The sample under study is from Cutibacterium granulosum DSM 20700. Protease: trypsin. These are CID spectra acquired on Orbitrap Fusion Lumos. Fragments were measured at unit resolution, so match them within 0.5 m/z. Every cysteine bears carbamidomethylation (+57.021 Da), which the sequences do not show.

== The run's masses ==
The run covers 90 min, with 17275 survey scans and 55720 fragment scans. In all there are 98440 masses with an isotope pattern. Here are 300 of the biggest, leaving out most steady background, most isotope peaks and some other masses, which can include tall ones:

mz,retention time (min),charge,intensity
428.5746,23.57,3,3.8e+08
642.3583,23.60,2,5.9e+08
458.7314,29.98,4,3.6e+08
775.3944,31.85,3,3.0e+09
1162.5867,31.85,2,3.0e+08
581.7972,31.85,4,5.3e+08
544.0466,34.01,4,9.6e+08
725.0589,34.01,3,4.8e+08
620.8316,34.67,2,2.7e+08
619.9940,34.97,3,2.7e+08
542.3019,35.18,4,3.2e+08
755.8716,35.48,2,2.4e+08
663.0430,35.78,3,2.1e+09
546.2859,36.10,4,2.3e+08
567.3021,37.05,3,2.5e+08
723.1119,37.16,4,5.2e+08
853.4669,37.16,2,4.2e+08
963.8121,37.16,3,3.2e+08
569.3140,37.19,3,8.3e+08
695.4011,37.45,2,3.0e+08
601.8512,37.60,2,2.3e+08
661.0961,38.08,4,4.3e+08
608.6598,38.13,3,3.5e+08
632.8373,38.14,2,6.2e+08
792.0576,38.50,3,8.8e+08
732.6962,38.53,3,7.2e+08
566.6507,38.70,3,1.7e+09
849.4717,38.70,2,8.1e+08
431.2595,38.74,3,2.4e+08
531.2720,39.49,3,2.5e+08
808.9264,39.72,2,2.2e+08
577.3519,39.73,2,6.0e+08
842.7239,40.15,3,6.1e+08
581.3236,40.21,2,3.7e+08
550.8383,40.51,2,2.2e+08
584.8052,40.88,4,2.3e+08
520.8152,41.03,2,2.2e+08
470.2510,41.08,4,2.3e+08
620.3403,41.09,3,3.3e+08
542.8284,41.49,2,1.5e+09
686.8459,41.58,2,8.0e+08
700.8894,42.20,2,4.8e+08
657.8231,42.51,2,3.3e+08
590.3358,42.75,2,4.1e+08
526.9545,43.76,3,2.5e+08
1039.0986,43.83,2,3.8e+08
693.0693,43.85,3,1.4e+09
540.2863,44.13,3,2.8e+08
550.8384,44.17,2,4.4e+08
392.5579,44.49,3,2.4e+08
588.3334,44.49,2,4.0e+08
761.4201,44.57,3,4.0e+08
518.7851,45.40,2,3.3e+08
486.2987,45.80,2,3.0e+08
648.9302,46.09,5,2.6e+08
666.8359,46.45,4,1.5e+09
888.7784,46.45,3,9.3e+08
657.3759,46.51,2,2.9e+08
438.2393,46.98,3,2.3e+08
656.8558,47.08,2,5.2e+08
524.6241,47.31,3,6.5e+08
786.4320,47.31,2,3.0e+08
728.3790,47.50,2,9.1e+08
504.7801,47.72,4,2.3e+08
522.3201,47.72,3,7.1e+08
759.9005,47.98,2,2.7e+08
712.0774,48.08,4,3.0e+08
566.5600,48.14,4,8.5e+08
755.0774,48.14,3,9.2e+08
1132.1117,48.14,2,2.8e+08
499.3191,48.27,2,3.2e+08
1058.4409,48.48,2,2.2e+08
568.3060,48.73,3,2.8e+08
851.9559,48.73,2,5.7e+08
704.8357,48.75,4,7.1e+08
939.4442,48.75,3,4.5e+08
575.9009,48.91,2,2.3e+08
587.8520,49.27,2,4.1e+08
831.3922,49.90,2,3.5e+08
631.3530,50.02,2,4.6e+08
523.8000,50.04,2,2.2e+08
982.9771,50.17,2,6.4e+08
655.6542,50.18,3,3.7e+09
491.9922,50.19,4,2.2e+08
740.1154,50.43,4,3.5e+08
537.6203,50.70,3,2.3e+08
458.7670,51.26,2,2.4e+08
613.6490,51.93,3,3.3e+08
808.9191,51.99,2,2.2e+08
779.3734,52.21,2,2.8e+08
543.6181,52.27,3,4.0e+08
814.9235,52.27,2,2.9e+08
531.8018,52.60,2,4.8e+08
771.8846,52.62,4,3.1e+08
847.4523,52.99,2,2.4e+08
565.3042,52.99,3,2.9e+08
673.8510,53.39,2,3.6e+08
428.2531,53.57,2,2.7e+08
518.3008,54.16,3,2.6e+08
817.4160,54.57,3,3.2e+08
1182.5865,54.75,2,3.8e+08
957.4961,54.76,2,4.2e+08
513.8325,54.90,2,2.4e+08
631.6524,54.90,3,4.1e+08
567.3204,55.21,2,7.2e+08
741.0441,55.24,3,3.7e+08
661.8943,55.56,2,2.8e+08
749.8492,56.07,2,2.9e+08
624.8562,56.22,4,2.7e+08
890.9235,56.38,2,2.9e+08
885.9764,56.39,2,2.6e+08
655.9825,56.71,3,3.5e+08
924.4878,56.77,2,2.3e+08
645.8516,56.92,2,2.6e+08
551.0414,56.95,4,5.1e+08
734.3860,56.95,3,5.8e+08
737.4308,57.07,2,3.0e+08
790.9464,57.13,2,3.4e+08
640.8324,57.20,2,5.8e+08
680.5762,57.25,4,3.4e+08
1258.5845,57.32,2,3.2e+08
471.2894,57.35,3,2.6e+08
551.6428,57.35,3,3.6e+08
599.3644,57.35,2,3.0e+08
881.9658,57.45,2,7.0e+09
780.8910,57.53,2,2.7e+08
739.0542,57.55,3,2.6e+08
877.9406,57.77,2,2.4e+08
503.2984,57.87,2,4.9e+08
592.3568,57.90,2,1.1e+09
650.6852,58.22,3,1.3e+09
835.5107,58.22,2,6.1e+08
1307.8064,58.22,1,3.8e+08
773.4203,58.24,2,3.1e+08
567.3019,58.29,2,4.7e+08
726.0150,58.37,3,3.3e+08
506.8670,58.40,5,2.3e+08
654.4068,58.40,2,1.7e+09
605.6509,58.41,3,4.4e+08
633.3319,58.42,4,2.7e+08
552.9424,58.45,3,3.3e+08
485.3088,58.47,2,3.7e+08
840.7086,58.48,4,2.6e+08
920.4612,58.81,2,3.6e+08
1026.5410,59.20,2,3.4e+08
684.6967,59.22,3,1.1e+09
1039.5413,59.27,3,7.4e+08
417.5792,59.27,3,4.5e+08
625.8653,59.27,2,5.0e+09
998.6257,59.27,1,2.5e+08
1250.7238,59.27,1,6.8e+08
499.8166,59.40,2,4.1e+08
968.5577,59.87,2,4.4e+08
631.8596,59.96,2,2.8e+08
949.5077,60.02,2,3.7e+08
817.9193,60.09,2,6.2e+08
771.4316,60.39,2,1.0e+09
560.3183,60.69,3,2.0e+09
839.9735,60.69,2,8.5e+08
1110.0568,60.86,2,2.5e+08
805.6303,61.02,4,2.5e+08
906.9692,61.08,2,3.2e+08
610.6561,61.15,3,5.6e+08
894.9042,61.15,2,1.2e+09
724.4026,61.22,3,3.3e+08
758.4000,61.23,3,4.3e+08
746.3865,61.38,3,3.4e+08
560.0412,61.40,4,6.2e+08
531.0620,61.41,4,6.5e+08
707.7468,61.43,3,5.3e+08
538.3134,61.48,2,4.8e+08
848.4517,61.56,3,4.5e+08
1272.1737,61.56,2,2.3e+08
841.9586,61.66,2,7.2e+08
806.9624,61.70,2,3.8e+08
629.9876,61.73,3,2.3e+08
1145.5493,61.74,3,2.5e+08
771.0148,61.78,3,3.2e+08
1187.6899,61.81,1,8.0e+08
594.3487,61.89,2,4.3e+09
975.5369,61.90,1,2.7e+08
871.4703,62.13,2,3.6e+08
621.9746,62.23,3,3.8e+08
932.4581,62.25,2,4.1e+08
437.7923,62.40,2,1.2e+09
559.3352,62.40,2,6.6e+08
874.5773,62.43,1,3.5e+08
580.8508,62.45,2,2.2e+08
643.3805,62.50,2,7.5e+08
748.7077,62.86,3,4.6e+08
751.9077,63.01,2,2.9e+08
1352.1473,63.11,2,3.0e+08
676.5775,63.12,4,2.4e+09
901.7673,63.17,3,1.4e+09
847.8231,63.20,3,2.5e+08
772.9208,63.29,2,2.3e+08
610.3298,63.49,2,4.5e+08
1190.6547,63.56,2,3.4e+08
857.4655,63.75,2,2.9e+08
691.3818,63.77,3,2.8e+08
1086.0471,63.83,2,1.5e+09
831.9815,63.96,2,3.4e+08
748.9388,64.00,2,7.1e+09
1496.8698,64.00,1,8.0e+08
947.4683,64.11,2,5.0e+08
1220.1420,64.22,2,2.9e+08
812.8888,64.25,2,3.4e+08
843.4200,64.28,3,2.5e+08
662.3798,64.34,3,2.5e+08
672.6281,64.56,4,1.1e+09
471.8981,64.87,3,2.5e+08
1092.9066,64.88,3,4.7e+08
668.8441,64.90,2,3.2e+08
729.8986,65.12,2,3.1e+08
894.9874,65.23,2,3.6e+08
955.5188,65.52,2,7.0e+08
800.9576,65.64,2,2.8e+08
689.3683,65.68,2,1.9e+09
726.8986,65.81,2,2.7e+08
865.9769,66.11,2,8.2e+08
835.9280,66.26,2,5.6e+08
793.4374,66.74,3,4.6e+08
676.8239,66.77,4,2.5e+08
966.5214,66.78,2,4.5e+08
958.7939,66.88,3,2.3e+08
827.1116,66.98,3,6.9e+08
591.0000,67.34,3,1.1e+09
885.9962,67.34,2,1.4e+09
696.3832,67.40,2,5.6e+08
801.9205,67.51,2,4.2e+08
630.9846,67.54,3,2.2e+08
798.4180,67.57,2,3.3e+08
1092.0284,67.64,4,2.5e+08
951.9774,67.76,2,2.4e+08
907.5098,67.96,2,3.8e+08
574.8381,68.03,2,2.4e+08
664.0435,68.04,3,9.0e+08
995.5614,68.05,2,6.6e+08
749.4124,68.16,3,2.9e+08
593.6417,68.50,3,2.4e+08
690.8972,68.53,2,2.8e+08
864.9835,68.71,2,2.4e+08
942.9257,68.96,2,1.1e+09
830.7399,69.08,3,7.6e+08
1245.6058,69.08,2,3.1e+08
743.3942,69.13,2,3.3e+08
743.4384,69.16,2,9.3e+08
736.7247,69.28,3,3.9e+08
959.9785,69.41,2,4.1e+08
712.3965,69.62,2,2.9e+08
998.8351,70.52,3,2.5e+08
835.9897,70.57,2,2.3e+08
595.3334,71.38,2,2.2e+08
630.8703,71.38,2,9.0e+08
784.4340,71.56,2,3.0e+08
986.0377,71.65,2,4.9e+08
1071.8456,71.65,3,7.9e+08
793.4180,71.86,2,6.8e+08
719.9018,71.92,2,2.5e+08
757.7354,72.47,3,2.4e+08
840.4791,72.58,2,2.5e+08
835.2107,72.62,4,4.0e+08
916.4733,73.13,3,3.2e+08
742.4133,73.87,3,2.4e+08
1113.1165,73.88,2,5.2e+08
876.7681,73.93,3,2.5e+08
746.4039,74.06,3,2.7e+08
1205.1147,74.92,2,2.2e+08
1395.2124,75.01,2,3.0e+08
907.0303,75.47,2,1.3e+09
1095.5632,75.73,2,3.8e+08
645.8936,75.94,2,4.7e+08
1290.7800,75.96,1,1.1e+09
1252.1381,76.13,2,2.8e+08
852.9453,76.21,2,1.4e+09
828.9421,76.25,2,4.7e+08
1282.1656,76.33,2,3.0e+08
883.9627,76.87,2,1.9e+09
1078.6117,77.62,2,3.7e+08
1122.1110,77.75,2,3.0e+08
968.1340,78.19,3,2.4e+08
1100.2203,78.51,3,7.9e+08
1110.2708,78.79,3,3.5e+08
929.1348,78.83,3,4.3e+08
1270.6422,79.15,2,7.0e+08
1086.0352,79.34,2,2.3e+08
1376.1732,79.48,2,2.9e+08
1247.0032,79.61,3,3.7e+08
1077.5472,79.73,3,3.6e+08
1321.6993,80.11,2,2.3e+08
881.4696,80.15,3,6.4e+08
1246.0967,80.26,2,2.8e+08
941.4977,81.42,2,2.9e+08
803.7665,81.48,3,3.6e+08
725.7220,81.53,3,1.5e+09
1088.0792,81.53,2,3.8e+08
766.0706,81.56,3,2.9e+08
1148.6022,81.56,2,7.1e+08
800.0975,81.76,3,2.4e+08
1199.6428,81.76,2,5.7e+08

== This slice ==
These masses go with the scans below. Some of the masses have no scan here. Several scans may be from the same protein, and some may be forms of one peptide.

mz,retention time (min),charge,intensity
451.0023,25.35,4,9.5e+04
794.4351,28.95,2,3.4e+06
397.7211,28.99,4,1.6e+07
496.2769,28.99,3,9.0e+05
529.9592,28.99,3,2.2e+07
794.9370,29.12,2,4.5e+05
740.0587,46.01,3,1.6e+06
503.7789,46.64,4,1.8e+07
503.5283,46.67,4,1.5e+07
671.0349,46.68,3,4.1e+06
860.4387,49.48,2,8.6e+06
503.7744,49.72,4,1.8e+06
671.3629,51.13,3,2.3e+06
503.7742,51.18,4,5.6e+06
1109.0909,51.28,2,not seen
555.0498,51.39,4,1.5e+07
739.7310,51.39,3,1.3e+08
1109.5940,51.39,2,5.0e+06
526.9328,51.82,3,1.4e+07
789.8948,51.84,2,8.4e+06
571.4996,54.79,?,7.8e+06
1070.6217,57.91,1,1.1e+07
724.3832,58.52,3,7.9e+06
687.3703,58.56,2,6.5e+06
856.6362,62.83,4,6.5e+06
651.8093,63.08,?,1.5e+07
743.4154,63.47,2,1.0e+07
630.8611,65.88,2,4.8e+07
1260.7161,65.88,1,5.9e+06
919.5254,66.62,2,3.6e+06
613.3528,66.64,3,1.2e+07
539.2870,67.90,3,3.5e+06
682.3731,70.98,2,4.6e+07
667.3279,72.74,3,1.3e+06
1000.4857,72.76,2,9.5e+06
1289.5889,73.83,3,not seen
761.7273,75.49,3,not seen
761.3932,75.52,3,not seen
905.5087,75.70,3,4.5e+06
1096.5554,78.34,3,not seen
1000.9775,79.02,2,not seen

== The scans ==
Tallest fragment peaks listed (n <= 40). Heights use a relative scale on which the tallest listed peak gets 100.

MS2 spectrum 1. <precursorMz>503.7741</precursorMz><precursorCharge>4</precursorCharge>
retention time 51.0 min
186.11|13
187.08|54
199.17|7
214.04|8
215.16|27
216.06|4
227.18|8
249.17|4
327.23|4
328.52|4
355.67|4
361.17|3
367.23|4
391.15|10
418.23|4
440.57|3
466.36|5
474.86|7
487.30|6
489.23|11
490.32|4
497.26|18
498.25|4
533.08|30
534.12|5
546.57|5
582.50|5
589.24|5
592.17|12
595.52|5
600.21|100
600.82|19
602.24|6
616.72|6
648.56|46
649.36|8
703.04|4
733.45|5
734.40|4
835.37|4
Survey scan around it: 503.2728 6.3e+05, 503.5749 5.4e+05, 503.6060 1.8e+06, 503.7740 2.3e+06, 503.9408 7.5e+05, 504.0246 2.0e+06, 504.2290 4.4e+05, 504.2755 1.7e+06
First choice: TIN(deam)SHPALLPSFPGIHGPR (0.70) / something else (0.30)
Marked peaks: 600.21 is y17^3+, 187.08 is a2, 533.08 is y10^2+, 215.16 is b2, 474.86 is b9^2+, 589.24 is y11^2+, 733.45 is y7, 367.23 is y7^2+, 418.23 is b8^2+, 835.37 is b8

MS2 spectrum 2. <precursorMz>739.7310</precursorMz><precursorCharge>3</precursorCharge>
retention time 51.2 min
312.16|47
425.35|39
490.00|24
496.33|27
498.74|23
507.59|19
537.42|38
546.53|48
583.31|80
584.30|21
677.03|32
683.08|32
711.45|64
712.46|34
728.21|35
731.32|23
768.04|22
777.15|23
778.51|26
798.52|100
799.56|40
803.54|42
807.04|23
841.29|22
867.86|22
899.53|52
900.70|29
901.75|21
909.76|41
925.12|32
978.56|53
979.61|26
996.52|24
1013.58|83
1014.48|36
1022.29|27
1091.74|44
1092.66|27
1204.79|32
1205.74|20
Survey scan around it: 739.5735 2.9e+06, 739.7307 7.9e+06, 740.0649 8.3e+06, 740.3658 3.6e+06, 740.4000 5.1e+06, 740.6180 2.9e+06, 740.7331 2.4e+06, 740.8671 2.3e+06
First choice: GLTQHQLAELLNTSQSAIHR (0.99)
Marked peaks: 798.52 is y7, 1013.58 is y9, 583.31 is y5, 711.45 is y6, 978.56 is b9, 899.53 is y8, 546.53 is b10^2+, 312.16 is y2, 1091.74 is b10, 909.76 is y16^2+, 799.56 is y7 M+1, 425.35 is y3, 537.42 is b5, 1014.48 is y9 M+1, 712.46 is y6 M+1, 1204.79 is b11, 683.08 is y18^3+, 900.70 is y8 M+1, 496.33 is y4, 1092.66 is b10 M+1, 1022.29 is b19^2+, 778.51 is b7, 979.61 is b9 M+1, 490.00 is b9^2+, 996.52 is y9-17, 777.15 is y14^2+, 841.29 is y15^2+, 768.04 is y14-18^2+, 584.30 is y5 M+1, 1205.74 is b11 M+1, 507.59 is y9^2+

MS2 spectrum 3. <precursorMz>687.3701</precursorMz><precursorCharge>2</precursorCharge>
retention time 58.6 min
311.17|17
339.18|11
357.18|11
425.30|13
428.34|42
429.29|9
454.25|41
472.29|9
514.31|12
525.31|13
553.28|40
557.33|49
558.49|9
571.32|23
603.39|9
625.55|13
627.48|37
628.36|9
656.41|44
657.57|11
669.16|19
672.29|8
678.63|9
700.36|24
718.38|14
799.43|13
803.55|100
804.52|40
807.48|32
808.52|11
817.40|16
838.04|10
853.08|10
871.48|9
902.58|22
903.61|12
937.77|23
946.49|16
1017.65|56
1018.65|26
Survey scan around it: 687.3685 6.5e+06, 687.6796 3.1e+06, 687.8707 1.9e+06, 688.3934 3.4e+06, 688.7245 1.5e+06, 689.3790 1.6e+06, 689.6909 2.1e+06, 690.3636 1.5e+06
First choice: EAGVDVFVEPLAK (0.99)
Marked peaks: 803.55 is y7, 1017.65 is y9, 557.33 is y5, 656.41 is y6, 428.34 is y4, 454.25 is b5-18, 804.52 is y7 M+1, 553.28 is b6-18, 1018.65 is y9 M+1, 700.36 is b7-18, 571.32 is b6, 902.58 is y8, 946.49 is b9, 817.40 is b8, 718.38 is b7, 799.43 is b8-18, 903.61 is y8 M+1, 657.57 is y6 M+1, 339.18 is b4-18, 357.18 is b4, 472.29 is b5, 429.29 is y4 M+1, 558.49 is y5 M+1, 678.63 is precursor-18^2+

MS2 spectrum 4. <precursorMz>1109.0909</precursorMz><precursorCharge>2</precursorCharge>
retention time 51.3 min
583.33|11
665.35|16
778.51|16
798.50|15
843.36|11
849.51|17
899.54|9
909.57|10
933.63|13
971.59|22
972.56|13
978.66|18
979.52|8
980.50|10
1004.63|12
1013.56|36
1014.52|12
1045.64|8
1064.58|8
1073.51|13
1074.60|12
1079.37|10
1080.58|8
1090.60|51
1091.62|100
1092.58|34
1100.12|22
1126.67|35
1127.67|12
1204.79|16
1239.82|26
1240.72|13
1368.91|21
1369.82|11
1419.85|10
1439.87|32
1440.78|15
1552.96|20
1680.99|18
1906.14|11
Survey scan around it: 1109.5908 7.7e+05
The same neutral mass as scan 2, in a different charge state and at about the same time. The peaks in common include that scan's b9, b10, b11, y5, y7, y8, y9 and y16^2+.
First choice: GLTQHQLAELLNTSQSAIHR (0.99)
Marked peaks: 1091.62 is b10, 1013.56 is y9, 1126.67 is y10, 1092.58 is b10 M+1, 1439.87 is y13, 1239.82 is y11, 1100.12 is precursor-18^2+, 1368.91 is y12, 1552.96 is y14, 1680.99 is y15, 978.66 is b9, 849.51 is b8, 778.51 is b7, 665.35 is b6, 1204.79 is b11, 1440.78 is y13 M+1, 798.50 is y7, 1240.72 is y11 M+1, 1014.52 is y9 M+1, 1127.67 is y10 M+1, 1906.14 is b18, 583.33 is y5, 1369.82 is y12 M+1, 909.57 is y16^2+, 1419.85 is b13, 899.54 is y8, 979.52 is b9 M+1

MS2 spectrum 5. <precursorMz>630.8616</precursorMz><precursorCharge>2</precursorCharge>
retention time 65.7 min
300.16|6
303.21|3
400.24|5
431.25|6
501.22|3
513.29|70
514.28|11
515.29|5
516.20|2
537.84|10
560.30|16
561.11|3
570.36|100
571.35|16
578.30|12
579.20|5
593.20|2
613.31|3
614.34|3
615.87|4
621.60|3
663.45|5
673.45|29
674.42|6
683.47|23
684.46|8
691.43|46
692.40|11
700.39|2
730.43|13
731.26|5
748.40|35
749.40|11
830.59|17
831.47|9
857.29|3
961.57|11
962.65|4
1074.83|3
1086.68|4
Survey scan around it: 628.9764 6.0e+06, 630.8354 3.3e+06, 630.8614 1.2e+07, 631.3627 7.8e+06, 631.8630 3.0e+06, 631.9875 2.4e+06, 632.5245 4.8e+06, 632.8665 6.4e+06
First choice: SVIMFLGPLQR (0.99)
Marked peaks: 570.36 is y5, 513.29 is y4, 691.43 is b6, 748.40 is b7, 673.45 is b6-18, 683.47 is y6, 830.59 is y7, 571.35 is y5 M+1, 560.30 is b5-18, 730.43 is b7-18, 578.30 is b5, 514.28 is y4 M+1, 961.57 is y8, 749.40 is b7 M+1, 692.40 is b6 M+1, 537.84 is y9^2+, 831.47 is y7 M+1, 684.46 is y6 M+1, 300.16 is b3, 431.25 is b4, 731.26 is b7-18 M+1, 579.20 is b5 M+1, 663.45 is a6, 962.65 is y8 M+1, 1086.68 is b10, 561.11 is b5-18 M+1, 303.21 is y2

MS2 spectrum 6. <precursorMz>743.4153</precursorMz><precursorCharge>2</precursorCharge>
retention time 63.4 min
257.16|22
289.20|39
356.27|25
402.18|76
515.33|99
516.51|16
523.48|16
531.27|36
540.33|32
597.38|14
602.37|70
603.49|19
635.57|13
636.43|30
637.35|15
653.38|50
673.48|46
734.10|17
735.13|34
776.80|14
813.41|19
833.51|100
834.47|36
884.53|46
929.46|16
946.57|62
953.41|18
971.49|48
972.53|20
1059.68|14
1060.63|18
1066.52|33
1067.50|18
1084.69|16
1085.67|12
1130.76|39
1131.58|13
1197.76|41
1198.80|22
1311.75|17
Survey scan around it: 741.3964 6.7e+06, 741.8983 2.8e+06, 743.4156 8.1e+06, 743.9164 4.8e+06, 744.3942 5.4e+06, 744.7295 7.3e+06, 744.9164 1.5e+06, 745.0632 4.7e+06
First choice: NAAVALLCASLINR (0.99)
Marked peaks: 833.51 is y7, 515.33 is y4, 402.18 is y3, 602.37 is y5, 946.57 is y8, 653.38 is b7, 971.49 is b10, 673.48 is y6, 884.53 is b9, 1197.76 is b12, 289.20 is y2, 1130.76 is y10, 834.47 is y7 M+1, 540.33 is b6, 636.43 is b7-17, 356.27 is b4, 1198.80 is b12 M+1, 257.16 is b3, 972.53 is b10 M+1, 603.49 is y5 M+1, 813.41 is b8, 1311.75 is b13, 929.46 is y8-17, 1084.69 is b11, 516.51 is y4 M+1, 637.35 is b7-17 M+1, 1059.68 is y9, 635.57 is b7-18, 1131.58 is y10 M+1, 1085.67 is b11 M+1

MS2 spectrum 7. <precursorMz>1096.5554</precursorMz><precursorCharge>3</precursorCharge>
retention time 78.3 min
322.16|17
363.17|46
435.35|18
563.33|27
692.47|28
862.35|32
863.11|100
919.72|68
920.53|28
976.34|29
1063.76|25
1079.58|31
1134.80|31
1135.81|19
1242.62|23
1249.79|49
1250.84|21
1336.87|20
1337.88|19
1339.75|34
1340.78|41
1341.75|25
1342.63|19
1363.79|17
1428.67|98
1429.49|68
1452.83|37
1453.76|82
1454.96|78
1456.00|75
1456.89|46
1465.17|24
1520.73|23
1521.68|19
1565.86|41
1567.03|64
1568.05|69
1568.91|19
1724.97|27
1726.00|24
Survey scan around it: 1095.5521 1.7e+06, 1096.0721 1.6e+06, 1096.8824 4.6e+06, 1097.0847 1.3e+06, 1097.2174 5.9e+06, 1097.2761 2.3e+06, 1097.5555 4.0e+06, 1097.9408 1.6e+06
First choice: unidentified

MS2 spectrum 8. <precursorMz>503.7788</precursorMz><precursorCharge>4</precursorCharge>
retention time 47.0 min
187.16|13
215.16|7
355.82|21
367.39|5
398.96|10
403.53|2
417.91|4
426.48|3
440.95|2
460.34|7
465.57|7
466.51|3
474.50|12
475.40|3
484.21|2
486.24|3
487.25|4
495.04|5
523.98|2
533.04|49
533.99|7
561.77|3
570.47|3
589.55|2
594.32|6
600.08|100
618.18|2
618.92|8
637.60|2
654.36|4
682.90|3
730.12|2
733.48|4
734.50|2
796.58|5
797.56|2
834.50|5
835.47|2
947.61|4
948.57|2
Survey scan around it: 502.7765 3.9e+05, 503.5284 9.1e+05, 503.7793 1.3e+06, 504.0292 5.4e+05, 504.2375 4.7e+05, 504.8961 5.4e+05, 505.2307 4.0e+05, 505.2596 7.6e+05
First choice: TINSHPALLPSFPGIHGPR picked at isotope +1 (0.98)
Marked peaks: 600.08 is y17^3+, 533.04 is y10^2+, 355.82 is y10^3+, 187.16 is a2, 474.50 is b9^2+, 215.16 is b2, 834.50 is b8, 367.39 is y7^2+, 733.48 is y7, 947.61 is b9, 417.91 is b8^2+, 835.47 is b8 M+1, 948.57 is b9 M+1, 734.50 is y7 M+1, 730.12 is y14^2+, 589.55 is y11^2+

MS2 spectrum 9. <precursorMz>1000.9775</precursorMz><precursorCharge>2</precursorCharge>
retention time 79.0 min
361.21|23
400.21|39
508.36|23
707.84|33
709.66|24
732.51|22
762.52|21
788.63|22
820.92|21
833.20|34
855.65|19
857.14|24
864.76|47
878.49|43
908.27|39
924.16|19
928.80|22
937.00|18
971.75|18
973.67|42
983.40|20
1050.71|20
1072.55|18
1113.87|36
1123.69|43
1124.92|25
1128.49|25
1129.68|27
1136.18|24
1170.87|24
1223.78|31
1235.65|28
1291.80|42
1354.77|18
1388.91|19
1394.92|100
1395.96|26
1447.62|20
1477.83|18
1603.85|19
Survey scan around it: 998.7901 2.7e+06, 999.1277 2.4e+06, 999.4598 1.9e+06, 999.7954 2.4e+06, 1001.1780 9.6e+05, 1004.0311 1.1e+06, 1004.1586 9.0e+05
First choice: unknown

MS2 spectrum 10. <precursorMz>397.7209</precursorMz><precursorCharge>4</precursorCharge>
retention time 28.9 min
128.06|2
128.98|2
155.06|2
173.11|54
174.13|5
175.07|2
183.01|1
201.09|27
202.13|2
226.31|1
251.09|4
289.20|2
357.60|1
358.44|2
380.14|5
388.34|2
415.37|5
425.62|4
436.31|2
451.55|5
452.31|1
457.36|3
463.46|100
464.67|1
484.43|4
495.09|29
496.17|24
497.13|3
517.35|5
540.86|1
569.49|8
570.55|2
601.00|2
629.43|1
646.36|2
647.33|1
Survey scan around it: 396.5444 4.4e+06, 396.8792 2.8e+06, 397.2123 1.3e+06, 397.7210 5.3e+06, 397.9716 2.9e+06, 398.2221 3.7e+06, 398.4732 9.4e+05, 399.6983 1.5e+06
First choice: TVLHGIAHIEEVNR (0.99)
Marked peaks: 463.46 is y12^3+, 173.11 is a2, 201.09 is b2, 569.49 is y10^2+, 517.35 is y4, 415.37 is b8^2+, 484.43 is y8^2+, 289.20 is y2, 646.36 is y5, 601.00 is b11^2+

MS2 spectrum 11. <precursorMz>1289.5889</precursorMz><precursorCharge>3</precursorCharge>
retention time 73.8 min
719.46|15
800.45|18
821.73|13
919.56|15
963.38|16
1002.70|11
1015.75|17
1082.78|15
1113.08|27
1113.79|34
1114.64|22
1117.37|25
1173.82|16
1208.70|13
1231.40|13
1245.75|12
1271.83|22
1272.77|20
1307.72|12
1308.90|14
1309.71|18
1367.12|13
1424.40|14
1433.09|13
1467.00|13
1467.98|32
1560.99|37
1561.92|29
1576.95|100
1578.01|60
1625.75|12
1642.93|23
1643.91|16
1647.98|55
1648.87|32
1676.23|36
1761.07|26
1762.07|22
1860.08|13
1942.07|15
First choice: SIGMQTEWSDDGVDLTLTRPDELCLDQMDIDAAR (0.90)
Marked peaks: 1560.99 is y27^2+, 1676.23 is y29^2+, 1467.98 is y26^2+, 1117.37 is y19^2+ or b10-18, 1271.83 is b23-18^2+ or y22-18^2+, 1173.82 is y20^2+, 919.56 is y8, 1424.40 is y25^2+, 1308.90 is y23^2+, 1231.40 is y21^2+, 1367.12 is y24^2+, 1307.72 is y11 or b12

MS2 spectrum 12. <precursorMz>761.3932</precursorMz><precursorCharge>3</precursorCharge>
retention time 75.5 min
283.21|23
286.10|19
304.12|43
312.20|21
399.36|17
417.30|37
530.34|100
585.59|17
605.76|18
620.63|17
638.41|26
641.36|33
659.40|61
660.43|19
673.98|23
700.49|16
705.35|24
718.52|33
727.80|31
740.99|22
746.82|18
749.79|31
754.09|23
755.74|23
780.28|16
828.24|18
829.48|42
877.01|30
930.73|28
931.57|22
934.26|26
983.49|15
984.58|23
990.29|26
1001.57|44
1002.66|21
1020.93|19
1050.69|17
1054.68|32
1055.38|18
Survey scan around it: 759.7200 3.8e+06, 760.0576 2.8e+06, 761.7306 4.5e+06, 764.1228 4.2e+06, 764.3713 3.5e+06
First choice: VDAHGELGPEYIATAVELLER (0.90)
Marked peaks: 530.34 is y4, 659.40 is y5, 1001.57 is y9, 304.12 is y2, 829.48 is y7, 417.30 is y3, 718.52 is b14-18^2+, 641.36 is b12^2+, 1054.68 is b20^2+, 727.80 is b14^2+, 877.01 is b17^2+, 930.73 is y17^2+, 990.29 is b19^2+ or y18-18^2+, 754.09 is b15-18^2+, 984.58 is y9-17, 755.74 is precursor-18^3+, 1002.66 is y9 M+1, 660.43 is y5 M+1, 286.10 is b3, 983.49 is y9-18

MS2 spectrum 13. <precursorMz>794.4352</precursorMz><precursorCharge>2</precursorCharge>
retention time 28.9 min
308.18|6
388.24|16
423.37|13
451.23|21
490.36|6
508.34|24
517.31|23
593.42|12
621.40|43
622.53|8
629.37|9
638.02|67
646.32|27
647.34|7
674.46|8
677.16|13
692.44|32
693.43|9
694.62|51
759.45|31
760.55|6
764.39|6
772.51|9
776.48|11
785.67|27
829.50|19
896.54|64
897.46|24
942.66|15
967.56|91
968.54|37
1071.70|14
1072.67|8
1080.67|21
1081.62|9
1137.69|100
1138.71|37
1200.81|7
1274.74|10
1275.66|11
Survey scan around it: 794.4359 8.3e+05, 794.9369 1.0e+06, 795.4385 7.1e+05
First choice: TVLHGIAHIEEVNR (0.99)
Marked peaks: 1137.69 is y10, 967.56 is y8, 638.02 is y11^2+, 896.54 is y7, 694.62 is y12^2+, 621.40 is b6, 1138.71 is y10 M+1, 968.54 is y8 M+1, 692.44 is b7, 759.45 is y6, 646.32 is y5, 785.67 is precursor-18^2+, 897.46 is y7 M+1, 508.34 is b5, 517.31 is y4, 1080.67 is y9, 451.23 is b4, 829.50 is b8, 388.24 is y3, 942.66 is b9, 1071.70 is b10, 423.37 is a4, 593.42 is a6, 1274.74 is y11, 1081.62 is y9 M+1, 629.37 is y5-17, 693.43 is b7 M+1, 674.46 is b7-18, 622.53 is b6 M+1, 1072.67 is b10 M+1, 1200.81 is b11, 647.34 is y5 M+1, 490.36 is b5-18, 760.55 is y6 M+1

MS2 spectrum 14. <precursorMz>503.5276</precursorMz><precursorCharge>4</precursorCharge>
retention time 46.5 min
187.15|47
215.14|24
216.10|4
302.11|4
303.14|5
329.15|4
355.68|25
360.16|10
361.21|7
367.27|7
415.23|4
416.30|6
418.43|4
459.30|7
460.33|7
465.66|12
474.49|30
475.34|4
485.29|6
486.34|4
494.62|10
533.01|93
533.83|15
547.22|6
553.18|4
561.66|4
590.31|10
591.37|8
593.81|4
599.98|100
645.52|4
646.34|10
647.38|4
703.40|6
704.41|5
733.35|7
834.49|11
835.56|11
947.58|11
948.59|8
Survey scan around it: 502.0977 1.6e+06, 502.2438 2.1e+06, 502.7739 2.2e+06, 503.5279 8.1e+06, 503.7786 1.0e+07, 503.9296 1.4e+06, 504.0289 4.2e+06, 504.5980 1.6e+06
First choice: TINSHPALLPSFPGIHGPR (0.99)
Marked peaks: 599.98 is y17^3+, 533.01 is y10^2+, 187.15 is a2, 474.49 is b9^2+, 355.68 is y10^3+, 215.14 is b2, 465.66 is b9-18^2+ or b9-17^2+, 947.58 is b9, 834.49 is b8, 646.34 is y12^2+, 948.59 is b9 M+1, 367.27 is y7^2+, 733.35 is y7, 703.40 is b7-18, 416.30 is b4, 553.18 is b5

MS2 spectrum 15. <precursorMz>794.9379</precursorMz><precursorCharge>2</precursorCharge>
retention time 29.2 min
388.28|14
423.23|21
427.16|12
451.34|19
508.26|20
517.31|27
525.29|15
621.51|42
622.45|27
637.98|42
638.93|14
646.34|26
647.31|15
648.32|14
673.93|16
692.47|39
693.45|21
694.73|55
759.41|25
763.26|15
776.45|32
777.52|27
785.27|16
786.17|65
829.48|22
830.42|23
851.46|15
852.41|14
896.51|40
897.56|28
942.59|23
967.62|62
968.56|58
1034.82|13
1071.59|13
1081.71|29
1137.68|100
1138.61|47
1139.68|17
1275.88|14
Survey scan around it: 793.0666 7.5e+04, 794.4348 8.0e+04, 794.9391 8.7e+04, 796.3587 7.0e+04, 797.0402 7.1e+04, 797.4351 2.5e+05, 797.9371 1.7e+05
First choice: TVLHGIAHIEEVNR picked at isotope +1 (0.99)
Marked peaks: 1137.68 is y10, 967.62 is y8, 694.73 is y12^2+, 1138.61 is y10 M+1, 621.51 is b6, 637.98 is y11^2+, 896.51 is y7, 692.47 is b7, 897.56 is y7 M+1, 517.31 is y4, 646.34 is y5, 759.41 is y6, 942.59 is b9, 829.48 is b8, 693.45 is b7 M+1, 423.23 is a4, 508.26 is b5, 451.34 is b4, 647.31 is y5 M+1, 388.28 is y3, 1071.59 is b10

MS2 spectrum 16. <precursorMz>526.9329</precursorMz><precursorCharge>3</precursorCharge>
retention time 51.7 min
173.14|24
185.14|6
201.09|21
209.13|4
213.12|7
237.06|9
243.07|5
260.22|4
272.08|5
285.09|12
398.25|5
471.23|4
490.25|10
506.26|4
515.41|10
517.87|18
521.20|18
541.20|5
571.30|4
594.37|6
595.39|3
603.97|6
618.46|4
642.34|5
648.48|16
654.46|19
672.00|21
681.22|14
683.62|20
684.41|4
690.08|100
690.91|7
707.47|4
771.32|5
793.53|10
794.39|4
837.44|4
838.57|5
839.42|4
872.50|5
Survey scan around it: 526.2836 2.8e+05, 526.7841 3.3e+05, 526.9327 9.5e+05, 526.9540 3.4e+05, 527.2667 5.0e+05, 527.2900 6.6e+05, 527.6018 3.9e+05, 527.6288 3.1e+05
First choice: SLATQFFHTGQWR (0.90)
Marked peaks: 690.08 is y11^2+, 173.14 is a2, 201.09 is b2, 654.46 is y10^2+, 521.20 is precursor-18^3+, 648.48 is b6, 681.22 is y11-18^2+ or y11-17^2+, 603.97 is y9^2+, 272.08 is b3, 398.25 is b7^2+, 471.23 is y3-18

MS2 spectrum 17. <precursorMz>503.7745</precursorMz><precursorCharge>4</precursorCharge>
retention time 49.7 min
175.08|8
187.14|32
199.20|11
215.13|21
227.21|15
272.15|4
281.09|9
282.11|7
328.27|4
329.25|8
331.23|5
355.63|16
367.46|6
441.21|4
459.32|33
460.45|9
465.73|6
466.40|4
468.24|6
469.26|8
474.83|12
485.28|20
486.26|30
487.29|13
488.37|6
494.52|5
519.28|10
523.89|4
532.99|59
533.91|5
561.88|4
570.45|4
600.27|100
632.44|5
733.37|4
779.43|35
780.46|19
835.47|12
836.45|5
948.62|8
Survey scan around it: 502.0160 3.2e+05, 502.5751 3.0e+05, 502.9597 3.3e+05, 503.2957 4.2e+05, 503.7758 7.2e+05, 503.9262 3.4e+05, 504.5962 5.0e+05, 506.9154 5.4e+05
Against scan 14, this peptide measures about 0.99 Da heavier. Shared peaks include that scan's b2, b9^2+, y7, y7^2+, y10^2+, y10^3+ and y17^3+.
First choice: TIN(deam)SHPALLPSFPGIHGPR (0.90)
Marked peaks: 600.27 is y17^3+, 532.99 is y10^2+, 187.14 is a2, 215.13 is b2, 355.63 is y10^3+, 474.83 is b9^2+, 835.47 is b8, 175.08 is y1, 948.62 is b9, 329.25 is y3, 367.46 is y7^2+, 836.45 is b8 M+1, 733.37 is y7, 272.15 is y2

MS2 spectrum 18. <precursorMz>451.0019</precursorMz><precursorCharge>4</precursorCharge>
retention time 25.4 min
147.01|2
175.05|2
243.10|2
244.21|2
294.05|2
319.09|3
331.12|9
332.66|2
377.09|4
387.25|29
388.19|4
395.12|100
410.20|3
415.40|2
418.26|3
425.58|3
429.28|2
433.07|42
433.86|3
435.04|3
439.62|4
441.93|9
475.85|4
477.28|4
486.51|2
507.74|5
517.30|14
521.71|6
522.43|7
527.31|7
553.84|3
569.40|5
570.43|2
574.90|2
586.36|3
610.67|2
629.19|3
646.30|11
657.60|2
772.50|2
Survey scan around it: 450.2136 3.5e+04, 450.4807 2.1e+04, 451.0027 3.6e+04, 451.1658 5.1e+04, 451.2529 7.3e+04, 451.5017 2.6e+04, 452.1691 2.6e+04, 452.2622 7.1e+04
Against scan 10, this peptide measures about 213.12 Da heavier. Recurring here: scan 10's y4 and y5. Shifted by that mass, divided by the ion's charge: scan 10's b8^2+ to 521.71 (b10^2+ here).
First choice: GRTVLHGIAHIEEVNR (0.90)
Marked peaks: 517.30 is y4, 646.30 is y5, 527.31 is b5, 521.71 is b10^2+, 175.05 is y1

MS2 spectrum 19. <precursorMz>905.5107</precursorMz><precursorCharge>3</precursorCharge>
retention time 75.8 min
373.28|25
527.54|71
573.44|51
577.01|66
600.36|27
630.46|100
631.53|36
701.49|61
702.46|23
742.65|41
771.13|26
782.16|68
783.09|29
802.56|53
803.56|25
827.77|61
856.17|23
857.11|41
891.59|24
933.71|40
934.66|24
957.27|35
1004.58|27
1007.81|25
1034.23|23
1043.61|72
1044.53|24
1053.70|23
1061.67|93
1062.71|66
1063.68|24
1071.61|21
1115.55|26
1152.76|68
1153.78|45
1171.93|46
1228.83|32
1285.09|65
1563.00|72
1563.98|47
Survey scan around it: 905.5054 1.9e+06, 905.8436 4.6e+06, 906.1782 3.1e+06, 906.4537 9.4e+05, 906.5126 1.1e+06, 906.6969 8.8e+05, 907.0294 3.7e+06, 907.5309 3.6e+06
First choice: GRPSPLVAGFAVPAGYLGAMTAGSLLLK (0.90)
Marked peaks: 630.46 is y6, 1061.67 is y11, 1563.00 is y16, 527.54 is b11^2+, 782.16 is y16^2+, 1152.76 is b12, 1062.71 is y11 M+1, 577.01 is b12^2+, 1285.09 is b27^2+, 701.49 is y7, 827.77 is b17^2+, 802.56 is y8, 573.44 is y5, 1563.98 is y16 M+1, 1171.93 is b25^2+, 1153.78 is b12 M+1, 933.71 is y9, 631.53 is y6 M+1, 957.27 is b20^2+, 1004.58 is y10 or y21^2+, 771.13 is b16^2+, 1115.55 is b24^2+, 373.28 is y3, 803.56 is y8 M+1, 1007.81 is b21^2+, 891.59 is b19^2+, 934.66 is y9 M+1, 856.17 is b18^2+, 1034.23 is b22-18^2+, 1053.70 is b11, 702.46 is y7 M+1, 1071.61 is b23^2+

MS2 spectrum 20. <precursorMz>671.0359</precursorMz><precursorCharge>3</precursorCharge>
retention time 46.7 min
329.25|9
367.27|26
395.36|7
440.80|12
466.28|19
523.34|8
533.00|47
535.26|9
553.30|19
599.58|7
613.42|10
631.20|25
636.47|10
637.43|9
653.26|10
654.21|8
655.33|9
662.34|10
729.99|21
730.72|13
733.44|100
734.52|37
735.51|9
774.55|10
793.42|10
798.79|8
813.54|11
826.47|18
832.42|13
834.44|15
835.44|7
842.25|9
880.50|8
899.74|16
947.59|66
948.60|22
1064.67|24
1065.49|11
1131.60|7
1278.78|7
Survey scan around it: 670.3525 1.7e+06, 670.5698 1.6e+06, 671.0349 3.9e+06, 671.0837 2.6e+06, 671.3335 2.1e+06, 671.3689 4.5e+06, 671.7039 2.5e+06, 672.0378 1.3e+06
Same neutral mass as scan 14, in a different charge state and at about the same time. Recurring here: that scan's b5, b8, b9, y7, y7^2+ and y10^2+.
First choice: TINSHPALLPSFPGIHGPR (0.99)
Marked peaks: 733.44 is y7, 947.59 is b9, 533.00 is y10^2+, 734.52 is y7 M+1, 367.27 is y7^2+, 1064.67 is y10, 948.60 is b9 M+1, 729.99 is y14^2+, 553.30 is b5, 466.28 is y4, 834.44 is b8, 440.80 is y8^2+, 1065.49 is y10 M+1, 636.47 is y6, 613.42 is b18^3+, 329.25 is y3 or b3, 535.26 is b5-18, 842.25 is y16^2+ or b16^2+, 798.79 is y15^2+, 880.50 is y8, 1278.78 is b12, 835.44 is b8 M+1, 1131.60 is b11

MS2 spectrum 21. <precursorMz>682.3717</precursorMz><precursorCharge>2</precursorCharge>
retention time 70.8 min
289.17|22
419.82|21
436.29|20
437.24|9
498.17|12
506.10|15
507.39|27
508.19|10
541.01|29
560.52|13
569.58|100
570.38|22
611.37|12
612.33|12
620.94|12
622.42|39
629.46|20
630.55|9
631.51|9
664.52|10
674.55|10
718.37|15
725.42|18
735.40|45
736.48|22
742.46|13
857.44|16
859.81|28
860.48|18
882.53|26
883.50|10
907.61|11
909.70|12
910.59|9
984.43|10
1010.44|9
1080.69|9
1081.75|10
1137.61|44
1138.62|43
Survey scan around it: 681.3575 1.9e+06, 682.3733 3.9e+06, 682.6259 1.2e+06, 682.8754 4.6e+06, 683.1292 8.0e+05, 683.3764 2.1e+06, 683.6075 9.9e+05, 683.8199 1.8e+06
First choice: LLGPTFLDAFGGR (0.99)
Marked peaks: 569.58 is y11^2+, 735.40 is y7, 1137.61 is y11, 622.42 is y6, 541.01 is y10^2+, 507.39 is y5, 882.53 is y8, 736.48 is y7 M+1, 289.17 is y3, 629.46 is b6, 436.29 is y4, 857.44 is b8, 718.37 is y7-17, 742.46 is b7, 611.37 is b6-18, 508.19 is y5 M+1, 883.50 is y8 M+1, 1080.69 is y10, 630.55 is b6 M+1

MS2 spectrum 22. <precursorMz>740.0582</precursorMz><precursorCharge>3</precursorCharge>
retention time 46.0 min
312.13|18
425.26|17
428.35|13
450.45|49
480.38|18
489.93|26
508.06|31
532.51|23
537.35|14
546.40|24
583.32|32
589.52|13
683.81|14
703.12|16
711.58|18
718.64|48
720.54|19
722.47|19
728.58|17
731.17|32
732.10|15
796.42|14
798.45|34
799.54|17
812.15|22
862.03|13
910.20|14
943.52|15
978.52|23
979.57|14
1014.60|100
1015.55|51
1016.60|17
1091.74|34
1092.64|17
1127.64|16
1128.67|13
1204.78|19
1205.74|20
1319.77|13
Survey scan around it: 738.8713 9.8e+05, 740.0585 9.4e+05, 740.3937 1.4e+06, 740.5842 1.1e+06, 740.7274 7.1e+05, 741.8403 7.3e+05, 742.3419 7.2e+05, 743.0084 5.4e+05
Against scan 2, the neutral mass is about 0.98 Da heavier. The peaks in common include scan 2's b10^2+, b11, y2, y3, y5, y7, y9^2+ and y16^2+.
First choice: GLTQHQLAELLN(deam)TSQSAIHR (0.80) / GLTQHQLAELLNTSQ(deam)SAIHR (0.15)
Too few site-determining ions to place the modification firmly.
Marked peaks, taking the likeliest candidate: 1014.60 is y9, 1015.55 is y9 M+1, 450.45 is y8^2+, 1091.74 is b10, 798.45 is y7, 583.32 is y5, 508.06 is y9^2+, 489.93 is b9^2+, 546.40 is b10^2+, 978.52 is b9, 1204.78 is b11, 312.13 is y2, 799.54 is y7 M+1, 1092.64 is b10 M+1, 425.26 is y3, 1127.64 is y10, 979.57 is b9 M+1, 537.35 is b5, 910.20 is y16^2+, 862.03 is b16^2+, 1319.77 is b12, 1128.67 is y10 M+1

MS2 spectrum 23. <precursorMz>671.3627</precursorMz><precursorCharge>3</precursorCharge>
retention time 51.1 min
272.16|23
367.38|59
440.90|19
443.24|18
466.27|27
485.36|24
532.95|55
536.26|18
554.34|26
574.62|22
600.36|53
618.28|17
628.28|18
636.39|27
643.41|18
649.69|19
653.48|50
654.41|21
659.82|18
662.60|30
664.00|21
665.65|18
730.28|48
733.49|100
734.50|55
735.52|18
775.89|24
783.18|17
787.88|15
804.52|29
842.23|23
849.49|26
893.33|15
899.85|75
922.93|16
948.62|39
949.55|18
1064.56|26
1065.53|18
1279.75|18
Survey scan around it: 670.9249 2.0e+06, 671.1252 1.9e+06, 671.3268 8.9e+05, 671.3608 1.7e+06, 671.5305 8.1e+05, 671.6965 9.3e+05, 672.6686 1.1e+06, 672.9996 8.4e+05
Same neutral mass as scan 17, at another charge. The peaks in common include scan 17's b9, y2, y7, y7^2+, y10^2+ and y17^3+.
First choice: TIN(deam)SHPALLPSFPGIHGPR (0.95)
Marked peaks: 733.49 is y7, 899.85 is y17^2+, 367.38 is y7^2+, 532.95 is y10^2+, 734.50 is y7 M+1, 600.36 is y17^3+, 730.28 is y14^2+, 948.62 is b9, 466.27 is y4, 636.39 is y6, 554.34 is b5, 1064.56 is y10, 272.16 is y2, 842.23 is y16^2+, 440.90 is y8^2+, 665.65 is precursor-18^3+, 949.55 is b9 M+1, 536.26 is b5-18, 1279.75 is b12, 1065.53 is y10 M+1, 618.28 is y6-18

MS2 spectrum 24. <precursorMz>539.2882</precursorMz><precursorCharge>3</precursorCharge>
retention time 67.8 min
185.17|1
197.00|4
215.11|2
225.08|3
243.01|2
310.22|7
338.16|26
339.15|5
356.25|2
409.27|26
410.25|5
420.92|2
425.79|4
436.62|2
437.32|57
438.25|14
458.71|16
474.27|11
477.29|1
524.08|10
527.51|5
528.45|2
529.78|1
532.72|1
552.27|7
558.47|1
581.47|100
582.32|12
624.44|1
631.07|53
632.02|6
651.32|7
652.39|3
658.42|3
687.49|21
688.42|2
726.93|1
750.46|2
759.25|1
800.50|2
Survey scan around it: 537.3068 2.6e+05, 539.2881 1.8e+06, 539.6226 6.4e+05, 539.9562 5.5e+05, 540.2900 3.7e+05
First choice: ELLVDVVQDLAHHQ (0.90)
Marked peaks: 581.47 is y10^2+, 437.32 is b4-18, 631.07 is y11^2+, 338.16 is b3-18, 687.49 is y12^2+, 458.71 is y12^3+, 438.25 is b4-18 M+1, 474.27 is y8^2+ or y4-18, 524.08 is y9^2+, 651.32 is b6-18, 552.27 is b5-18, 652.39 is b6-18 M+1, 225.08 is b2-18, 243.01 is b2, 356.25 is b3, 215.11 is a2, 750.46 is b7-18

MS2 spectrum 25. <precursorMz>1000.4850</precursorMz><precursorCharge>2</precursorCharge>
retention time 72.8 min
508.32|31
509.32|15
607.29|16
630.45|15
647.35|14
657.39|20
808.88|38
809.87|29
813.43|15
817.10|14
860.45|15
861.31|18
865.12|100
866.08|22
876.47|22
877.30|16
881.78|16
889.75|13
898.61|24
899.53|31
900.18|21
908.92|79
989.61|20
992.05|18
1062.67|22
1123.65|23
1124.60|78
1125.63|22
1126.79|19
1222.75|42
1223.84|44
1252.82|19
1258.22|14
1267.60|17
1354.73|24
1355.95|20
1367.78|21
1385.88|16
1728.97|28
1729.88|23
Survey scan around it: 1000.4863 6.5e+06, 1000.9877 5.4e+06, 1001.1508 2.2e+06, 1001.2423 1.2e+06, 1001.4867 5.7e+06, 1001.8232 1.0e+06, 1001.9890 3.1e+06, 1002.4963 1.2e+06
First choice: NASPNYMVQDLCVFLTK (0.90)
Marked peaks: 1222.75 is y10, 508.32 is y4, 1123.65 is y9, 607.29 is y5, 860.45 is b8-17, 630.45 is b6-17, 647.35 is b6

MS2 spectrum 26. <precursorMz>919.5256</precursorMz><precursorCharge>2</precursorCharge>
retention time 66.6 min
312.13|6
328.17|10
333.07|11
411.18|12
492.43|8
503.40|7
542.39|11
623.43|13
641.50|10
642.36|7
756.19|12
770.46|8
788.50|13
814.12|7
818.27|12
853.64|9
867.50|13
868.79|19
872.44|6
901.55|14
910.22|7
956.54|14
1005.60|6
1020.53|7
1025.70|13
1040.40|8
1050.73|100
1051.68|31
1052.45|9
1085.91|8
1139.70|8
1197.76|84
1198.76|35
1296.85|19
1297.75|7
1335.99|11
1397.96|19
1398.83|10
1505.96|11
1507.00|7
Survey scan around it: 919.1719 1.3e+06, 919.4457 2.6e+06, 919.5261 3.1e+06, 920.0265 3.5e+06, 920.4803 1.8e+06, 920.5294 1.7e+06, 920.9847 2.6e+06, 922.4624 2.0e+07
First choice: LVDITVFPSHLIAVADK (0.90)
Marked peaks: 1050.73 is y10, 1197.76 is y11, 1198.76 is y11 M+1, 1051.68 is y10 M+1, 1296.85 is y12, 1397.96 is y13, 788.50 is b7, 623.43 is b6-18, 867.50 is b8-18, 756.19 is y14^2+, 1335.99 is b12, 542.39 is b5, 1505.96 is b14, 333.07 is y3, 641.50 is b6, 328.17 is b3, 1398.83 is y13 M+1, 770.46 is b7-18, 503.40 is y5, 1297.75 is y12 M+1, 1507.00 is b14 M+1

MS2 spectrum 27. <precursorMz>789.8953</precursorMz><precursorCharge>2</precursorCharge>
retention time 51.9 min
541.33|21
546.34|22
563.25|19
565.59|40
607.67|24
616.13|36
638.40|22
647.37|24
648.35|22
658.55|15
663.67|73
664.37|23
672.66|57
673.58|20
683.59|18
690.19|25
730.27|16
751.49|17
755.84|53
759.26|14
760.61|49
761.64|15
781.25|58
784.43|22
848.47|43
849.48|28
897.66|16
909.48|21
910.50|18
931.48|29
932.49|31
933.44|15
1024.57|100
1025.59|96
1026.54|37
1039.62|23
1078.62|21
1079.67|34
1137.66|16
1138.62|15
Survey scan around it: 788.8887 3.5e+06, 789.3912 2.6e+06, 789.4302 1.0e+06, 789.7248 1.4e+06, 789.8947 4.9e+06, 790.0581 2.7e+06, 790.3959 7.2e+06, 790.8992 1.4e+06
First choice: SLATQFFHTGQWR (0.99)
Marked peaks: 781.25 is precursor-18^2+, 932.49 is b8, 931.48 is y7, 647.37 is y5, 546.34 is y4, 784.43 is y6, 1078.62 is y8, 933.44 is b8 M+1

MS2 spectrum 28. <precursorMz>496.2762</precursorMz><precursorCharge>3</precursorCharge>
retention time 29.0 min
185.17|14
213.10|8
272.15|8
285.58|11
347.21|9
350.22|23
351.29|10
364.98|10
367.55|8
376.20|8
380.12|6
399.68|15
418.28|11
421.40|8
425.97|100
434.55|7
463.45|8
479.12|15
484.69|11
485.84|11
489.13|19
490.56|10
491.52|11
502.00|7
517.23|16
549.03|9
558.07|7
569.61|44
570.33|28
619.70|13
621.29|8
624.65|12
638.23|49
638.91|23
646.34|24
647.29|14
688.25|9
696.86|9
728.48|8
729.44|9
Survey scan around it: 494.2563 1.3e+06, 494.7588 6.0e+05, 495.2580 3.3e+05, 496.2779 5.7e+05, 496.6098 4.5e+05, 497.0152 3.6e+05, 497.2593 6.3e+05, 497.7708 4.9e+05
Compared with scan 10, this peptide measures about 101.05 Da lighter. The two peak together, so the shorter may have broken off the longer in the ion source. Shared peaks include that scan's y4, y5, y8^2+, y10^2+ and y12^3+. Shifted by that mass, divided by the ion's charge: that scan's b8^2+ to 364.98 (b7^2+ here).
First choice: VLHGIAHIEEVNR (0.99)
Marked peaks: 425.97 is y11^3+, 638.23 is y11^2+, 569.61 is y10^2+, 646.34 is y5, 350.22 is b3, 517.23 is y4, 185.17 is a2, 484.69 is y8^2+, 490.56 is precursor-18^3+, 364.98 is b7^2+, 213.10 is b2, 421.40 is b8^2+, 272.15 is y2-17, 463.45 is y12^3+, 728.48 is b7

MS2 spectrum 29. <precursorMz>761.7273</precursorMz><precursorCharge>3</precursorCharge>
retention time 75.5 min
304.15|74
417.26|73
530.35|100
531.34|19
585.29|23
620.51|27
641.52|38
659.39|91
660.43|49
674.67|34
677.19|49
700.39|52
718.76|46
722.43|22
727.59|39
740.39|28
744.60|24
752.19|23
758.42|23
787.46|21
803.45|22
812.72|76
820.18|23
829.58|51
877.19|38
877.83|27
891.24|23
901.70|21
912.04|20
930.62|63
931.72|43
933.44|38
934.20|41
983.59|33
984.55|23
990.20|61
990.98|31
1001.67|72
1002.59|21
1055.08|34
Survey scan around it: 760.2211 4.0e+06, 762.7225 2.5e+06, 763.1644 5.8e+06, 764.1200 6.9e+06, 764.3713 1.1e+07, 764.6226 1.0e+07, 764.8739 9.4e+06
First choice: VDAHGELGPEYIATAVELLER picked at isotope +1 (0.99)
Marked peaks: 530.35 is y4, 659.39 is y5, 812.72 is b16^2+, 304.15 is y2, 417.26 is y3, 1001.67 is y9, 930.62 is y8 or y17^2+, 990.20 is b19^2+, 829.58 is y7, 677.19 is b13^2+, 660.43 is y5 M+1, 727.59 is b14^2+, 933.44 is b18^2+, 641.52 is b12^2+, 877.19 is b17^2+, 740.39 is y6-18, 752.19 is y13^2+, 758.42 is y6, 722.43 is b7, 803.45 is b16-18^2+, 1002.59 is y9 M+1, 531.34 is y4 M+1

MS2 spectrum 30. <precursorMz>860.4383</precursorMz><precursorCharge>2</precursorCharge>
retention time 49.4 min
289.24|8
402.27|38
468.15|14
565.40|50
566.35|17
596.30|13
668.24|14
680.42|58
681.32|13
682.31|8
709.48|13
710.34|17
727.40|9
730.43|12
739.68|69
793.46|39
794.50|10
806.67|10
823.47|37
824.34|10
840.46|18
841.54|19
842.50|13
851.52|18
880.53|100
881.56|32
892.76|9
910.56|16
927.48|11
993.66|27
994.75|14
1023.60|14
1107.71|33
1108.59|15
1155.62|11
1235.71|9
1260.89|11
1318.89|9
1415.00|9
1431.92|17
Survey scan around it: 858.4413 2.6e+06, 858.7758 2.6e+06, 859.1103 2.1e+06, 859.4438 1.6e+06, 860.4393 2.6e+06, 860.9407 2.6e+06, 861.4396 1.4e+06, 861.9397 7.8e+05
First choice: IEAGNQNLSLDYINR (0.99)
Marked peaks: 880.53 is y7, 739.68 is y13^2+, 680.42 is y5, 565.40 is y4, 793.46 is y6, 402.27 is y3, 823.47 is b8-17, 1107.71 is y9, 881.56 is y7 M+1, 993.66 is y8, 840.46 is b8, 851.52 is precursor-18^2+, 710.34 is b7-17, 1431.92 is b13, 566.35 is y4 M+1, 910.56 is b9-17, 1108.59 is y9 M+1, 1023.60 is b10-17, 468.15 is b5-17, 994.75 is y8 M+1, 681.32 is y5 M+1, 709.48 is b7-18, 596.30 is b6-17, 730.43 is y13-18^2+, 927.48 is b9, 1155.62 is b11, 824.34 is b8-17 M+1, 794.50 is y6 M+1, 1235.71 is y10, 727.40 is b7, 289.24 is y2

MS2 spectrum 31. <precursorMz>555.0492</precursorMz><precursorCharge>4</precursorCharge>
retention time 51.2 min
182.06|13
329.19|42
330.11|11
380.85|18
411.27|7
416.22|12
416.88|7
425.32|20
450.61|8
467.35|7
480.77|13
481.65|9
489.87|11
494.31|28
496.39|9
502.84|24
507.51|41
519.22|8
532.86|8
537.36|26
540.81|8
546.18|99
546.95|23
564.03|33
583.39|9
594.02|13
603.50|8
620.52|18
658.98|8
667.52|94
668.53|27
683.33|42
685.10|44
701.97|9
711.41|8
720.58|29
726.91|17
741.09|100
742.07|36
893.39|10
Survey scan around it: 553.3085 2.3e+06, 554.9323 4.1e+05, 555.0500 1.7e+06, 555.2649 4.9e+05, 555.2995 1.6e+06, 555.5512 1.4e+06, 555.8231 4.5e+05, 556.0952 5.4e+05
The same neutral mass as scan 2, in a different charge state and at about the same time. Shared peaks include scan 2's b9^2+, b10^2+, y3, y4, y5, y6, y9^2+ and y18^3+.
First choice: GLTQHQLAELLNTSQSAIHR (0.99)
Marked peaks: 546.18 is b10^2+, 685.10 is y12^2+, 683.33 is y18^3+, 507.51 is y9^2+, 564.03 is y10^2+, 720.58 is y13^2+, 537.36 is b5, 425.32 is y3, 620.52 is y11^2+, 480.77 is y13^3+ or b9-18^2+, 594.02 is b11-18^2+, 489.87 is b9^2+, 583.39 is y5, 496.39 is y4, 519.22 is b5-18, 711.41 is y6

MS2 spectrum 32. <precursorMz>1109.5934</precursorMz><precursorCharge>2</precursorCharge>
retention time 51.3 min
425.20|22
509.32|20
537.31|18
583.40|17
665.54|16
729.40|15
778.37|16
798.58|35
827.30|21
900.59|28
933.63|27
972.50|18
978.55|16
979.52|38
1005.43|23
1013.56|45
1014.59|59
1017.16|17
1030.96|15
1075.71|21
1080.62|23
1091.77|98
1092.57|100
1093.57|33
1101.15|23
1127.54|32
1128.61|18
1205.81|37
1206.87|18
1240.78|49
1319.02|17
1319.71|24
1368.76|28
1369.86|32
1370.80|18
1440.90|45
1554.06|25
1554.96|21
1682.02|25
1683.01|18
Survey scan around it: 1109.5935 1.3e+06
Relative to scan 2, the neutral mass is about 1.00 Da heavier. Recurring here: that scan's b5, b9, b10, y5 and y7.
First choice: GLTQHQLAELLN(deam)TSQSAIHR (0.65) / GLTQHQLAELLNTSQ(deam)SAIHR (0.25)
Marked peaks, taking the likeliest candidate: 1091.77 is b10, 1014.59 is y9, 1240.78 is y11, 1440.90 is y13, 798.58 is y7, 1127.54 is y10, 1369.86 is y12, 1554.06 is y14, 1682.02 is y15, 1319.71 is b12, 1554.96 is y14 M+1, 509.32 is a5, 1128.61 is y10 M+1, 1370.80 is y12 M+1, 537.31 is b5, 1683.01 is y15 M+1, 583.40 is y5, 665.54 is b6, 978.55 is b9

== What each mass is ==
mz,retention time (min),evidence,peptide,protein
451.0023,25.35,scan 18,GRTVLHGIAHIEEVNR,UDP-N-acetylglucosamine 1-carboxyvinyltransferase (U1GJC8)
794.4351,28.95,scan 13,TVLHGIAHIEEVNR,UDP-N-acetylglucosamine 1-carboxyvinyltransferase (U1GJC8)
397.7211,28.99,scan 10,TVLHGIAHIEEVNR,UDP-N-acetylglucosamine 1-carboxyvinyltransferase (U1GJC8)
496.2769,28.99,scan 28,VLHGIAHIEEVNR,UDP-N-acetylglucosamine 1-carboxyvinyltransferase (U1GJC8)
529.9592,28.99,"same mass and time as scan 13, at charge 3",TVLHGIAHIEEVNR,UDP-N-acetylglucosamine 1-carboxyvinyltransferase (U1GJC8)
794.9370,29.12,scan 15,TVLHGIAHIEEVNR picked at isotope +1,UDP-N-acetylglucosamine 1-carboxyvinyltransferase (U1GJC8)
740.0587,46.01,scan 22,GLTQHQLAELLN(deam)TSQSAIHR (site uncertain),UDP-N-acetylglucosamine 1-carboxyvinyltransferase (U1GJC8)
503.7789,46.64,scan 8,TINSHPALLPSFPGIHGPR picked at isotope +1,purN
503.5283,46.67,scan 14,TINSHPALLPSFPGIHGPR,purN
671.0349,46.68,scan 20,TINSHPALLPSFPGIHGPR,purN
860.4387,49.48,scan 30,IEAGNQNLSLDYINR,UDP-N-acetylglucosamine 1-carboxyvinyltransferase (U1GJC8)
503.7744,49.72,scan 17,TIN(deam)SHPALLPSFPGIHGPR,purN
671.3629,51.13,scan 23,TIN(deam)SHPALLPSFPGIHGPR,purN
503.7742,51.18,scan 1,TIN(deam)SHPALLPSFPGIHGPR (uncertain),"purN, if the peptide is right"
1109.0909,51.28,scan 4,GLTQHQLAELLNTSQSAIHR,UDP-N-acetylglucosamine 1-carboxyvinyltransferase (U1GJC8)
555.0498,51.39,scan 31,GLTQHQLAELLNTSQSAIHR,UDP-N-acetylglucosamine 1-carboxyvinyltransferase (U1GJC8)
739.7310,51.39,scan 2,GLTQHQLAELLNTSQSAIHR,UDP-N-acetylglucosamine 1-carboxyvinyltransferase (U1GJC8)
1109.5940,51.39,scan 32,GLTQHQLAELLN(deam)TSQSAIHR (uncertain),UDP-N-acetylglucosamine 1-carboxyvinyltransferase (U1GJC8)
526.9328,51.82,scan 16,SLATQFFHTGQWR,Glycosyl transferase family 2 (A0A9X5R3Y8)
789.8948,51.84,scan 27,SLATQFFHTGQWR,Glycosyl transferase family 2 (A0A9X5R3Y8)
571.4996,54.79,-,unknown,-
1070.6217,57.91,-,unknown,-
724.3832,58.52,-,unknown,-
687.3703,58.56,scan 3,EAGVDVFVEPLAK,purN
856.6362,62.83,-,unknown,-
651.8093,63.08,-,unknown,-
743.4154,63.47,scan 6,NAAVALLCASLINR,UDP-N-acetylglucosamine 1-carboxyvinyltransferase (U1GJC8)
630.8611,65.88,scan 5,SVIMFLGPLQR,UDP-N-acetylglucosamine 1-carboxyvinyltransferase (U1GJC8)
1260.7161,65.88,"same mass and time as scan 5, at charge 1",SVIMFLGPLQR,UDP-N-acetylglucosamine 1-carboxyvinyltransferase (U1GJC8)
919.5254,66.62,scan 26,LVDITVFPSHLIAVADK,UDP-N-acetylglucosamine 1-carboxyvinyltransferase (U1GJC8)
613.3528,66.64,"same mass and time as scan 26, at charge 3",LVDITVFPSHLIAVADK,UDP-N-acetylglucosamine 1-carboxyvinyltransferase (U1GJC8)
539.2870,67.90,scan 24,ELLVDVVQDLAHHQ,purN
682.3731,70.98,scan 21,LLGPTFLDAFGGR,purN
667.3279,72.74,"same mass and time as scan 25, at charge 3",NASPNYMVQDLCVFLTK,UDP-N-acetylglucosamine 1-carboxyvinyltransferase (U1GJC8)
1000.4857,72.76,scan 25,NASPNYMVQDLCVFLTK,UDP-N-acetylglucosamine 1-carboxyvinyltransferase (U1GJC8)
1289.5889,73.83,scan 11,SIGMQTEWSDDGVDLTLTRPDELCLDQMDIDAAR,UDP-N-acetylglucosamine 1-carboxyvinyltransferase (U1GJC8)
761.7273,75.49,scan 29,VDAHGELGPEYIATAVELLER picked at isotope +1,Glycosyl transferase family 2 (A0A9X5R3Y8)
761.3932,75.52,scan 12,VDAHGELGPEYIATAVELLER,Glycosyl transferase family 2 (A0A9X5R3Y8)
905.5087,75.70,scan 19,GRPSPLVAGFAVPAGYLGAMTAGSLLLK,Glycosyl transferase family 2 (A0A9X5R3Y8)
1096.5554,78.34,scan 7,unknown,-
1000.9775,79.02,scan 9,unknown,-

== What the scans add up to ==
- Scans 2, 4, 5, 6, 10, 11, 13, 15, 18, 22, 25, 26, 28, 30, 31 and 32: 10 peptides of UDP-N-acetylglucosamine 1-carboxyvinyltransferase (H641_01391, U1GJC8). These scans cover residues 21-55, 94-123, 130-163, 167-177, 264-280 and 369-385 of its 512 residues.
- Scans 3, 8, 14, 17, 20, 21, 23 and 24: 4 peptides of Phosphoribosylglycinamide formyltransferase (purN, U1EX13). These scans cover residues 48-60, 91-122 and 175-188 of its 188 residues. Scan 1 may belong here too.
- Scans 12, 16, 19, 27 and 29: 3 peptides of Glycosyl transferase family 2 (L860_02305, A0A9X5R3Y8). These scans cover residues 94-114, 221-233 and 276-303 of its 339 residues.